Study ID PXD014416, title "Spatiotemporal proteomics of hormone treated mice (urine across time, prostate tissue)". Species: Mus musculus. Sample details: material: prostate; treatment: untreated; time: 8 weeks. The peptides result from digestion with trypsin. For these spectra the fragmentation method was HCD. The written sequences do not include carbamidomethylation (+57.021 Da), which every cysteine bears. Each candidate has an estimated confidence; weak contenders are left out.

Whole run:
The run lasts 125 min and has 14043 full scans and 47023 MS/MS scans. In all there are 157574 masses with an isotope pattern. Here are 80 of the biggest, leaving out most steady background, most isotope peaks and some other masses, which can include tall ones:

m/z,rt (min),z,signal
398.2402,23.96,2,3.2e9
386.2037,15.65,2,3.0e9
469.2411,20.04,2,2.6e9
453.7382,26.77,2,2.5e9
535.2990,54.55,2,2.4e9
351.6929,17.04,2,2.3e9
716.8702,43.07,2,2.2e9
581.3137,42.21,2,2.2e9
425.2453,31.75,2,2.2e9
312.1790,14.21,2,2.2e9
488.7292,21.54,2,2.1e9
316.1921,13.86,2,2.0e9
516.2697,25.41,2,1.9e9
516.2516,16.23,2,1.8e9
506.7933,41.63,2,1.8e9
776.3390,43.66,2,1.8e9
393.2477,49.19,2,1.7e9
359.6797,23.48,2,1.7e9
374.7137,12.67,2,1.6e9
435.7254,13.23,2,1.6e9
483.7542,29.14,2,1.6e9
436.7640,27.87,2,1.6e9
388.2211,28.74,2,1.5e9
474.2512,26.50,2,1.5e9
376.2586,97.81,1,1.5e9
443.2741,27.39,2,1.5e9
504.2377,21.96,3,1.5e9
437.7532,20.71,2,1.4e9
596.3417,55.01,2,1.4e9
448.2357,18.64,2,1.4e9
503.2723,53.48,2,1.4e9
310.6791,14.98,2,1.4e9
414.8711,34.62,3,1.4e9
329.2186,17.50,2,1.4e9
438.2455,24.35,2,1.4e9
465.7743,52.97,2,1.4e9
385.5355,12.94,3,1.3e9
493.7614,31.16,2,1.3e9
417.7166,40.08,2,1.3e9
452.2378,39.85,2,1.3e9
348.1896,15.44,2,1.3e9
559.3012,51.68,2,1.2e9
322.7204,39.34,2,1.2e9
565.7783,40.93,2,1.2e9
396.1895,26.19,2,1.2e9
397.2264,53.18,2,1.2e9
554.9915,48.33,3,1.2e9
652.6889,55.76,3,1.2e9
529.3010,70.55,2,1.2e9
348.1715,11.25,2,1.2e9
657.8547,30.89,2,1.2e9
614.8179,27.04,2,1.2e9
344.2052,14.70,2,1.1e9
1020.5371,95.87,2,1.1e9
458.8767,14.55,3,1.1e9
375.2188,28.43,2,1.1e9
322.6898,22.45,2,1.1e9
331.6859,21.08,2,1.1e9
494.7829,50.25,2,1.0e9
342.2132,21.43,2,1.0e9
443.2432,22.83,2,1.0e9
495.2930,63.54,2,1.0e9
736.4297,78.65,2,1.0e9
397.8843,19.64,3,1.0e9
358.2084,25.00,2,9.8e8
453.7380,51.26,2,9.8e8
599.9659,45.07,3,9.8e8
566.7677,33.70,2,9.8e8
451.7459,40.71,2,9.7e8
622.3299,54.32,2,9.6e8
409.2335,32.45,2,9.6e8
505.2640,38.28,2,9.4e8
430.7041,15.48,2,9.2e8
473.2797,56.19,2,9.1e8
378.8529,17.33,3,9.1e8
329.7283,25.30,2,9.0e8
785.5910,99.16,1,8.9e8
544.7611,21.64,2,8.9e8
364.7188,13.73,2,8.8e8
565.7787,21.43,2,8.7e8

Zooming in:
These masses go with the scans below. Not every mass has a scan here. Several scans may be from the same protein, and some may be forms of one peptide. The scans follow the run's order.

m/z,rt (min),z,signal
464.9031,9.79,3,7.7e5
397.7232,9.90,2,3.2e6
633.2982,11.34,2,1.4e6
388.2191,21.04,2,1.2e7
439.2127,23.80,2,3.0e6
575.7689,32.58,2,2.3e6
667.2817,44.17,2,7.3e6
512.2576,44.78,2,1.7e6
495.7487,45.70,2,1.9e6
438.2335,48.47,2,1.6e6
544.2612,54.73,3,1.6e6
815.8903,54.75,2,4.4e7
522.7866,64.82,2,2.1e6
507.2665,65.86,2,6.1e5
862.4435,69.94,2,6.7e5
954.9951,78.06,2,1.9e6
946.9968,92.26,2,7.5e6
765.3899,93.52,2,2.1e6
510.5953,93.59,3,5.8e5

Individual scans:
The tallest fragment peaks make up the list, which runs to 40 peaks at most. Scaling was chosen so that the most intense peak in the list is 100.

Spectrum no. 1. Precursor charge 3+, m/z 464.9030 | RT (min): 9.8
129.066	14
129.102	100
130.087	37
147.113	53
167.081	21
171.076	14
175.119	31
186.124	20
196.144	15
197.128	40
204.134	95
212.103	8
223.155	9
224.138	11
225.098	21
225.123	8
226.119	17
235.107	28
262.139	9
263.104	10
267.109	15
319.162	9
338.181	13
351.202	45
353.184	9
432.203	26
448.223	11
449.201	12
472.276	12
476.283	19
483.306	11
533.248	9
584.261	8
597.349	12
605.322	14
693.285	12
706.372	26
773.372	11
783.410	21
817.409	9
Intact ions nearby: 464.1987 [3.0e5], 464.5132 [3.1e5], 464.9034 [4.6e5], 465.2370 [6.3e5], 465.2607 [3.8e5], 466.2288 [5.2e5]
Shortlist:
1. QLESTQTESNKK [highly likely]
Source protein: Kinesin-1 heavy chain (Kif5b, Q61768)
Fragment assignments: 129.10 (y1-H2O+), 147.11 (y1+), 130.09 (y1-NH3+), 706.37 (y6+), 476.28 (y4+), 605.32 (y5+), 224.14 (b2-H2O+), 817.41 (y7-NH3+), 353.18 (b3-H2O+), 225.12 (b2-NH3+)

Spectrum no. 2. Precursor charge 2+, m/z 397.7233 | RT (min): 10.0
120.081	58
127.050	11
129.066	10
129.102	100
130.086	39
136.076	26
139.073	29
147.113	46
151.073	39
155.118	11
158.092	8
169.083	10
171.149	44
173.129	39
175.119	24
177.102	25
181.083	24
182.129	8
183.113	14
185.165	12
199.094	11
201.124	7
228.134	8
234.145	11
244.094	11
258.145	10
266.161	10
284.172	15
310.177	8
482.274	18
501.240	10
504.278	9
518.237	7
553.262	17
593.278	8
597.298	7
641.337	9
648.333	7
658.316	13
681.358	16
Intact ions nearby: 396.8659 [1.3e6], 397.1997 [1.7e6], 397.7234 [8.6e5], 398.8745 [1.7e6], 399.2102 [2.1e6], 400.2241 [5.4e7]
Shortlist:
1. SIGNIYK [less likely]
2. ISGYNIK [less likely]
More than one peptide fits the precursor and some of the fragments.
Fragment assignments for the leading candidate: 129.10 (y1-H2O+), 147.11 (y1+), 130.09 (y1-NH3+), 173.13 (a2+), 136.08 (imm(Y)), 183.11 (b2-H2O+), 258.15 (b3+), 310.18 (y2+), 201.12 (b2+), 648.33 (b6+)

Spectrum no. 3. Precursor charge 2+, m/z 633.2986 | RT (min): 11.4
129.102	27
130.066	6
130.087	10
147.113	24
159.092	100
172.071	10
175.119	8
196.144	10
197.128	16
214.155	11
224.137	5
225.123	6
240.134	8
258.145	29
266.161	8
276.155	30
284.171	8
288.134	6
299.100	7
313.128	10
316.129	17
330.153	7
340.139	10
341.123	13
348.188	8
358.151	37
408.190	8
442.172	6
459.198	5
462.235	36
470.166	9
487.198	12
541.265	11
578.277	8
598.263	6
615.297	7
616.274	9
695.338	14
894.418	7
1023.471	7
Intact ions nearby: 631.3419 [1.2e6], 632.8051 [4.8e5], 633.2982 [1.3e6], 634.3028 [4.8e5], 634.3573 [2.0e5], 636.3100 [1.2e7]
Shortlist:
1. QLESTQTESNK as its M+1 isotope [about even]
2. Q(deam)LESTQTESNK [less likely]
Source protein: Kinesin-1 heavy chain (Kif5b, Q61768), if the peptide is right
Fragment assignments for the leading candidate: 129.10 (y1-H2O+), 147.11 (y1+), 214.16 (a2+), 541.27 (b5-H2O+), 130.09 (y1-NH3+), 348.19 (y3+), 578.28 (y5+), 894.42 (y8+), 225.12 (b2-NH3+), 224.14 (b2-H2O+)

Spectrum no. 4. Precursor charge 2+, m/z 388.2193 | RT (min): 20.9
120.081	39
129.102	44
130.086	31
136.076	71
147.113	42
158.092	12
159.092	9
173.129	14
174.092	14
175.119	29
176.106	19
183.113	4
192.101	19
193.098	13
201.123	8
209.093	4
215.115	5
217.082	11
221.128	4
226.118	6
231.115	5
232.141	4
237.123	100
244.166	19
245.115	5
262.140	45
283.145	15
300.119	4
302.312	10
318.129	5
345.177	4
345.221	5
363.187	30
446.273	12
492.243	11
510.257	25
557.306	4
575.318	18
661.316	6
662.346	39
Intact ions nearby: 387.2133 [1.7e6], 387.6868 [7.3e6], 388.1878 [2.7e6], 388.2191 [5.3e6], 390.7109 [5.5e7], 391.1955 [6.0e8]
Shortlist:
1. LSETLGR [almost certain]
Source protein: LIM and senescent cell antigen-like-containing domain protein 1 (Lims1, Q99JW4)
Fragment assignments: 662.35 (y6+), 175.12 (y1+), 575.32 (y5+), 173.13 (a2+), 158.09 (y1-NH3+), 446.27 (y4+), 201.12 (b2+), 318.13 (SET internal), 215.12 (y2-NH3+), 345.22 (y3+), 232.14 (y2+), 557.31 (y5-H2O+), 300.12 (SET-H2O internal), 183.11 (b2-H2O+)

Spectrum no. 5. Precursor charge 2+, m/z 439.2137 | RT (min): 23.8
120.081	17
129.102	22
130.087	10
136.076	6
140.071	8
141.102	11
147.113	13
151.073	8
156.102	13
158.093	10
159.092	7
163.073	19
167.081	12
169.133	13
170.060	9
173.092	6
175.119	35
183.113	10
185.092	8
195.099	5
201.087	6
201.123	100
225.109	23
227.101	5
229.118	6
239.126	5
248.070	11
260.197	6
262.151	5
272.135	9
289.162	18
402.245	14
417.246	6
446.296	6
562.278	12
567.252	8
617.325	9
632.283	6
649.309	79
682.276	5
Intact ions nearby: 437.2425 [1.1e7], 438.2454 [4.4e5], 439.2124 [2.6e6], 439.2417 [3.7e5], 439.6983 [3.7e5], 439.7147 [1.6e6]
Shortlist:
1. DISCLNR [almost certain]
Source protein: Mitochondrial import inner membrane translocase subunit TIM50 (Timm50, Q9D880)
Fragment assignments: 201.12 (a2+), 649.31 (y5+), 175.12 (y1+), 289.16 (y2+), 402.25 (y3+), 562.28 (y4+), 248.07 (SC internal), 158.09 (y1-NH3+), 272.14 (y2-NH3+), 632.28 (y5-NH3+), 229.12 (b2+)

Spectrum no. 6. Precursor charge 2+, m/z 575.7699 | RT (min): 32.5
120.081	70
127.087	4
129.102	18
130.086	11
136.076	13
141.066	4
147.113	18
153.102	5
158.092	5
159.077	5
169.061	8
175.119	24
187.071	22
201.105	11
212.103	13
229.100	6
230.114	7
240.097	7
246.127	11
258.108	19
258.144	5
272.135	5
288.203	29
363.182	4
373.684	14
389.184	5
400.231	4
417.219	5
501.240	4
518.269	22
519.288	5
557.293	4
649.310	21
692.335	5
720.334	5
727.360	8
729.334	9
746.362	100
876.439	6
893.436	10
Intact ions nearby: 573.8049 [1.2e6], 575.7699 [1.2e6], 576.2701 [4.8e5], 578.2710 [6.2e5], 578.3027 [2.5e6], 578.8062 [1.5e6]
Shortlist:
1. EGAFPMTQNR [almost certain]
Source protein: Conserved oligomeric Golgi complex subunit 1 (Cog1, Q9Z160)
Fragment assignments: 746.36 (y6+), 120.08 (imm(F)), 175.12 (y1+), 518.27 (y4+), 187.07 (b2+), 649.31 (y5+), 258.11 (b3+), 373.68 (y6++), 201.11 (PM-CO internal), 893.44 (y7+), 729.33 (y6-NH3+), 169.06 (b2-H2O+), 240.10 (b3-H2O+), 230.11 (a3+), 229.10 (PM internal), 158.09 (y1-NH3+), 272.14 (y2-NH3+), 159.08 (a2+), 417.22 (y3+), 501.24 (y4-NH3+)

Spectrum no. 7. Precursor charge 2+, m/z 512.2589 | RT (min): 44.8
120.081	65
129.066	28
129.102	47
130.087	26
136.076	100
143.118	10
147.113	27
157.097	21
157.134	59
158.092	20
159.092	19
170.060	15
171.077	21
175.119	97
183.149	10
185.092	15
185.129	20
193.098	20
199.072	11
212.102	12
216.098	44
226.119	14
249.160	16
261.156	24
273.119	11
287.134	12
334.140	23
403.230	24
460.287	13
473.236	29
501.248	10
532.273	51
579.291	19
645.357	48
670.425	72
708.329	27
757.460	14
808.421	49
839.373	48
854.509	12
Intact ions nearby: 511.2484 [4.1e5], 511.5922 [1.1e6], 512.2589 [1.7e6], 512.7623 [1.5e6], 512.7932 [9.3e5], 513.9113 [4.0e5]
Shortlist:
1. TNYLELDR [almost certain]
Source protein: Syntaxin-binding protein 3 (Stxbp3, Q60770)
Fragment assignments: 136.08 (imm(Y)), 175.12 (y1+), 532.27 (y4+), 808.42 (y6+), 645.36 (y5+), 216.10 (b2+), 403.23 (y3+), 158.09 (y1-NH3+), 199.07 (b2-NH3+), 273.12 (y2-NH3+)

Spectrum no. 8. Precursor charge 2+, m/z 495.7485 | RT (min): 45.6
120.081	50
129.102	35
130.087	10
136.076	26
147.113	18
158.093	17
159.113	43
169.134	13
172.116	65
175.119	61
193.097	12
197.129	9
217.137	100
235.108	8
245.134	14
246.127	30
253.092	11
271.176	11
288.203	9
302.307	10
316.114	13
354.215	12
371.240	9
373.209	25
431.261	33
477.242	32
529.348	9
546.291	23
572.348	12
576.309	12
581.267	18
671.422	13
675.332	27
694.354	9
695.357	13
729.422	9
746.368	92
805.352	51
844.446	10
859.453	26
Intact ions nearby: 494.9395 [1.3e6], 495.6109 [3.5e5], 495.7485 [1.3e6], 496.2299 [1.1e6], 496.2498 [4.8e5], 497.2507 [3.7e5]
Shortlist:
1. MLAEDE(me)LR [highly likely]
Source protein: ADP-ribosylation factor 1 (Arf1, P84078) (or a close relative)
Fragment assignments: 217.14 (a2+), 746.37 (y6+), 175.12 (y1+), 431.26 (y3+), 675.33 (y5+), 859.45 (y7+), 546.29 (y4+), 158.09 (y1-NH3+), 245.13 (b2+), 316.11 (AED internal), 271.18 (y2-NH3+), 288.20 (y2+)

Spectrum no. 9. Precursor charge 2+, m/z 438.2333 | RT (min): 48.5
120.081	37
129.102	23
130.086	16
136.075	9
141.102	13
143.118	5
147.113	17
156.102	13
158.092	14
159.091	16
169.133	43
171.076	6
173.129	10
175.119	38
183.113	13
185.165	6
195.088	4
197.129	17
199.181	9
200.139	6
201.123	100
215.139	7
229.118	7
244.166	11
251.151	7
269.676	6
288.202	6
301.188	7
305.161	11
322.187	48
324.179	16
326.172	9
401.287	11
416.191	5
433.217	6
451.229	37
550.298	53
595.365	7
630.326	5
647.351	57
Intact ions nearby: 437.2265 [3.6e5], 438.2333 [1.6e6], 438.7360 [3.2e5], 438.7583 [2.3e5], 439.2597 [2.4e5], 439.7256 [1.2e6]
Shortlist:
1. DIPVEFR [almost certain]
Source protein: Inter-alpha-trypsin inhibitor heavy chain H5 (Itih5, Q8BJD1)
Fragment assignments: 201.12 (a2+), 647.35 (y5+), 550.30 (y4+), 322.19 (y2+), 169.13 (PV-CO internal), 175.12 (y1+), 120.08 (imm(F)), 451.23 (y3+), 197.13 (PV internal), 324.18 (y5++), 158.09 (y1-NH3+), 305.16 (y2-NH3+), 326.17 (b3+), 229.12 (b2+), 433.22 (y3-H2O+), 630.33 (y5-NH3+)

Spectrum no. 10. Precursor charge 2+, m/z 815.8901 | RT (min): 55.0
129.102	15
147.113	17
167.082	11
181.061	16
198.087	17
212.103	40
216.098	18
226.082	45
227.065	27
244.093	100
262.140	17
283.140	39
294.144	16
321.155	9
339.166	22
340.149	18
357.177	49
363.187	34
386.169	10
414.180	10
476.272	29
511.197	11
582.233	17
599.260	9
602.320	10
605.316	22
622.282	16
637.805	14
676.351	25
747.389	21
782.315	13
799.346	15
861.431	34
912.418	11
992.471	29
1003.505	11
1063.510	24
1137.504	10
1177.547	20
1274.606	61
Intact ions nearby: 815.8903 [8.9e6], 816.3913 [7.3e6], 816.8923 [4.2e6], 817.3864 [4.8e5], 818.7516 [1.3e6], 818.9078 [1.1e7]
Shortlist:
1. QDLPNAMNAAEITDK [almost certain]
Source protein: ADP-ribosylation factor 1 (Arf1, P84078) (or a close relative)
Fragment assignments: 244.09 (b2+), 1274.61 (y12+), 357.18 (b3+), 226.08 (b2-H2O+), 212.10 (PN internal), 283.14 (PNA internal), 861.43 (y8+), 363.19 (y3+), 476.27 (y4+), 992.47 (y9+), 227.07 (b2-NH3+), 676.35 (y6+), 1063.51 (y10+), 339.17 (b3-H2O+), 605.32 (y5+), 747.39 (y7+), 1177.55 (y11+), 216.10 (a2+), 340.15 (b3-NH3+), 262.14 (y2+), 147.11 (y1+), 622.28 (b6-NH3+), 129.10 (y1-H2O+), 637.81 (y12++), 386.17 (NAAE internal), 1137.50 (b11-H2O+), 414.18 (PNAM internal), 599.26 (PNAMNA internal)

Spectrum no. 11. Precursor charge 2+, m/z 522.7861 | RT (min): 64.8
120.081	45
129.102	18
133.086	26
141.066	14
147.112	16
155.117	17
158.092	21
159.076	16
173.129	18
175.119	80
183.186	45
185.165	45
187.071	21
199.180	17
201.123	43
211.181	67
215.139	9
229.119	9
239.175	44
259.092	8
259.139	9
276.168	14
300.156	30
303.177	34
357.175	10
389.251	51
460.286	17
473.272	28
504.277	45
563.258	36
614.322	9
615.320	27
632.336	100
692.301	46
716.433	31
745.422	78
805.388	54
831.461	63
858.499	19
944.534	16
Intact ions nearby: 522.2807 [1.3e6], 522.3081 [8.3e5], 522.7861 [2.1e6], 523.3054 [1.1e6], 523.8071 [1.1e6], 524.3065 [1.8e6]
Shortlist:
1. ADLLQDITR [almost certain]
Source protein: Vimentin-type intermediate filament-associated coiled-coil protein (Vmac, Q8BP01)
Fragment assignments: 632.34 (y5+), 175.12 (y1+), 745.42 (y6+), 389.25 (y3+), 504.28 (y4+), 201.12 (DL-CO internal), 300.16 (b3+), 158.09 (y1-NH3+), 187.07 (b2+), 858.50 (y7+), 159.08 (a2+), 276.17 (y2+), 357.18 (LQD internal), 614.32 (y5-H2O+), 259.14 (y2-NH3+), 229.12 (DL internal), 215.14 (IT internal)

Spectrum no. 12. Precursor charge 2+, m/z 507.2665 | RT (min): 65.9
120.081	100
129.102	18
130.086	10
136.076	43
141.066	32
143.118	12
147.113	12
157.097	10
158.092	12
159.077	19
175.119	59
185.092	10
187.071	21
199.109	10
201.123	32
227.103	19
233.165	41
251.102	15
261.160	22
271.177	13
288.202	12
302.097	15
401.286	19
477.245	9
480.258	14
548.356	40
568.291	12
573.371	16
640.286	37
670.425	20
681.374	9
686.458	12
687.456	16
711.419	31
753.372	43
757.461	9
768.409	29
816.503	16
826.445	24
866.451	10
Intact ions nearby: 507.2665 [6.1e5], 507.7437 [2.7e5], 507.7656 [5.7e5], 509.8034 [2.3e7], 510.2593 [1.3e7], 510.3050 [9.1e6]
Shortlist:
1. FLICGFTR [almost certain]
Source protein: Conserved oligomeric Golgi complex subunit 1 (Cog1, Q9Z160)
Fragment assignments: 120.08 (imm(F)), 175.12 (y1+), 753.37 (y6+), 233.17 (a2+), 640.29 (y5+), 261.16 (b2+), 480.26 (y4+), 158.09 (y1-NH3+), 866.45 (y7+)
Probably co-isolated: ADDYFLLR (2+), giving 187.07 (b2+), 288.20 (y2+), 302.10 (b3+), 401.29 (y3+), 548.36 (y4+), 711.42 (y5+), 826.45 (y6+)

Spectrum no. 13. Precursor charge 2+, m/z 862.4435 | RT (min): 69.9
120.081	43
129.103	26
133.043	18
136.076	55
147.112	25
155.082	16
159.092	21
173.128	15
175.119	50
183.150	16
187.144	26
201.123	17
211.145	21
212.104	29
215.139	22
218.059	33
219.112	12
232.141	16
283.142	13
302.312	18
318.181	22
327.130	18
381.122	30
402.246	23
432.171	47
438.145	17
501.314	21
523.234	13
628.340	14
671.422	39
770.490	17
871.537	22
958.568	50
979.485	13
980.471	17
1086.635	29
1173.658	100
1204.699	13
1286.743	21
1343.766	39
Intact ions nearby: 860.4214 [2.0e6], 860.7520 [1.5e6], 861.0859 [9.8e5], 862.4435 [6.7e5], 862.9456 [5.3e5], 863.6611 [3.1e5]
Shortlist:
1. CGYGLSQSTVGIVGLGR [almost certain]
Source protein: Glyoxylate reductase/hydroxypyruvate reductase (Grhpr, Q91Z53)
Fragment assignments: 1173.66 (y12+), 136.08 (imm(Y)), 175.12 (y1+), 958.57 (y10+), 671.42 (y7+), 1343.77 (y14+), 218.06 (b2+), 381.12 (b3+), 1086.64 (y11+), 402.25 (y4+), 871.54 (y9+), 501.31 (y5+), 1286.74 (y13+), 133.04 (a1+), 201.12 (LS internal), 438.15 (b4+), 770.49 (y8+), 232.14 (y2+), 173.13 (LS-CO internal)

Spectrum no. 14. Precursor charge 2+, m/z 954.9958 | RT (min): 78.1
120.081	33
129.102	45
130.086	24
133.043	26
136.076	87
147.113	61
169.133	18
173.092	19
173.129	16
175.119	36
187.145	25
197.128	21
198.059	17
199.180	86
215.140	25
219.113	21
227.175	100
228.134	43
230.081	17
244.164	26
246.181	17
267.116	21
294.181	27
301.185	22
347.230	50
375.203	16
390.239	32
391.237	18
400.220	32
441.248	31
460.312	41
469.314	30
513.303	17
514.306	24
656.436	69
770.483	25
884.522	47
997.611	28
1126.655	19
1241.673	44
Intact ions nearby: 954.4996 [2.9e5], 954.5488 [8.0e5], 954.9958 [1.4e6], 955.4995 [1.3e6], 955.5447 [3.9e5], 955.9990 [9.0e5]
Shortlist:
1. ILYMM(ox)DEINNPVLTVK [more likely than not]
2. ILYM(ox)MDEINNPVLTVK [less likely]
These differ only in where the modification sits.
Source protein: Cytochrome c oxidase subunit 2 (Mtco2, P00405)
Fragment assignments for the leading candidate: 227.18 (b2+), 136.08 (imm(Y)), 199.18 (a2+), 656.44 (y6+), 147.11 (y1+), 347.23 (y3+), 884.52 (y8+), 129.10 (y1-H2O+), 1241.67 (y11+), 228.13 (IN internal), 460.31 (y4+), 390.24 (b3+), 997.61 (y9+), 187.15 (LT-CO internal), 215.14 (LT internal), 770.48 (y7+), 130.09 (y1-NH3+), 197.13 (PV internal), 1126.66 (y10+), 169.13 (PV-CO internal), 246.18 (y2+)

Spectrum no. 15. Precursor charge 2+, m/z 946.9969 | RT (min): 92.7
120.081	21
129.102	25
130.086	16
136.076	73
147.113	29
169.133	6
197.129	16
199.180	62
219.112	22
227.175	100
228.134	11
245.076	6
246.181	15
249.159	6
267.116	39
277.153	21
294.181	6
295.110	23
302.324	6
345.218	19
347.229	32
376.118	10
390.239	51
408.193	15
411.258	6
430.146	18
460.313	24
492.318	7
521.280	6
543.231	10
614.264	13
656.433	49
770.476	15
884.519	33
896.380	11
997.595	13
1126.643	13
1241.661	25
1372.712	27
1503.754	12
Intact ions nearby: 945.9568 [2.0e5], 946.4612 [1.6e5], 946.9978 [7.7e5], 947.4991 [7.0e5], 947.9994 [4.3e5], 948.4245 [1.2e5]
Shortlist:
1. ILYMMDEINNPVLTVK [almost certain]
Source protein: Cytochrome c oxidase subunit 2 (Mtco2, P00405)
Fragment assignments: 227.18 (b2+), 136.08 (imm(Y)), 199.18 (a2+), 390.24 (b3+), 656.43 (y6+), 267.12 (YM-CO internal), 884.52 (y8+), 347.23 (y3+), 147.11 (y1+), 1372.71 (y12+), 1241.66 (y11+), 129.10 (y1-H2O+), 460.31 (y4+), 295.11 (YM internal), 277.15 (LY internal), 130.09 (y1-NH3+), 197.13 (PV internal), 408.19 (LYM internal), 246.18 (y2+), 770.48 (y7+), 1126.64 (y10+), 997.60 (y9+), 1503.75 (y13+), 228.13 (IN internal), 376.12 (MDE internal), 411.26 (PVLT internal), 249.16 (LY-CO internal), 245.08 (DE internal), 169.13 (PV-CO internal), 521.28 (b4+)

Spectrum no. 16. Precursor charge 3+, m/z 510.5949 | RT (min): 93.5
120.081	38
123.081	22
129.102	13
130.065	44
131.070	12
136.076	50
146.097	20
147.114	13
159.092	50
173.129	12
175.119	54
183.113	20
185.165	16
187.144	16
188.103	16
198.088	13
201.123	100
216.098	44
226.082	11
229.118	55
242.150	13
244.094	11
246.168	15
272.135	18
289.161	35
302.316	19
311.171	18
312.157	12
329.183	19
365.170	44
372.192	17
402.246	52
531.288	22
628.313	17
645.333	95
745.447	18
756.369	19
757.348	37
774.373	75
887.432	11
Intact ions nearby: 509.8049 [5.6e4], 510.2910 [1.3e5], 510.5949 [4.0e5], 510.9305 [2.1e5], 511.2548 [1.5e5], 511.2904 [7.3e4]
Shortlist:
1. NTIQWLENELNR [almost certain]
Source protein: Kinesin-1 heavy chain (Kif5b, Q61768)
Fragment assignments: 645.33 (y5+), 774.37 (y6+), 175.12 (y1+), 402.25 (y3+), 159.09 (imm(W)), 216.10 (b2+), 757.35 (y6-NH3+), 289.16 (y2+), 531.29 (y4+), 329.18 (b3+), 756.37 (y6-H2O+), 311.17 (b3-H2O+), 272.14 (y2-NH3+), 188.10 (a2+), 242.15 (IQ internal), 198.09 (b2-H2O+), 312.16 (b3-NH3+), 226.08 (EN-H2O internal), 244.09 (EN internal)

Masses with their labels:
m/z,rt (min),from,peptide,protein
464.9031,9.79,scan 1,QLESTQTESNKK,Kif5b
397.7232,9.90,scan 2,SIGNIYK (only a guess),-
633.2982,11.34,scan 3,QLESTQTESNK as its M+1 isotope (uncertain),"Kif5b, if the peptide is right"
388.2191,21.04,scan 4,LSETLGR,Lims1
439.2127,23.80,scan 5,DISCLNR,Timm50
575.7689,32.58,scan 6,EGAFPMTQNR,Cog1
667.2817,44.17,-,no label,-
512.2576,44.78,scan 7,TNYLELDR,Stxbp3
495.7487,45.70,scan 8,MLAEDE(me)LR,Arf1 (or a close relative)
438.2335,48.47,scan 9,DIPVEFR,Itih5
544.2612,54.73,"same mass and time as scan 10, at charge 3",QDLPNAMNAAEITDK,Arf1 (or a close relative)
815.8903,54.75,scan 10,QDLPNAMNAAEITDK,Arf1 (or a close relative)
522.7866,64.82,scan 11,ADLLQDITR,Vmac
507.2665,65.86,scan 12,FLICGFTR,Cog1
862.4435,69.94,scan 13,CGYGLSQSTVGIVGLGR,Grhpr
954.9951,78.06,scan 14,ILYMM(ox)DEINNPVLTVK (site uncertain),Mtco2
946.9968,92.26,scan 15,ILYMMDEINNPVLTVK,Mtco2
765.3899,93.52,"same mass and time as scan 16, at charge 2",NTIQWLENELNR,Kif5b
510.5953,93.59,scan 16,NTIQWLENELNR,Kif5b

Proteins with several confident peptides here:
- Scans 1 and 16: 2 peptides of Kinesin-1 heavy chain (Kif5b, Q61768). These scans cover residues 356-367 and 610-621 of its 963 residues. Scan 3 may belong here too.
- Scans 6 and 12: 2 peptides of Conserved oligomeric Golgi complex subunit 1 (Cog1, Q9Z160). These scans cover residues 690-697 and 794-803 of its 980 residues.
- Scans 8 and 10: 2 peptides of ADP-ribosylation factor 1 (Arf1, P84078). These scans cover residues 110-117 and 128-142 of its 181 residues. Each could also come from a close relative.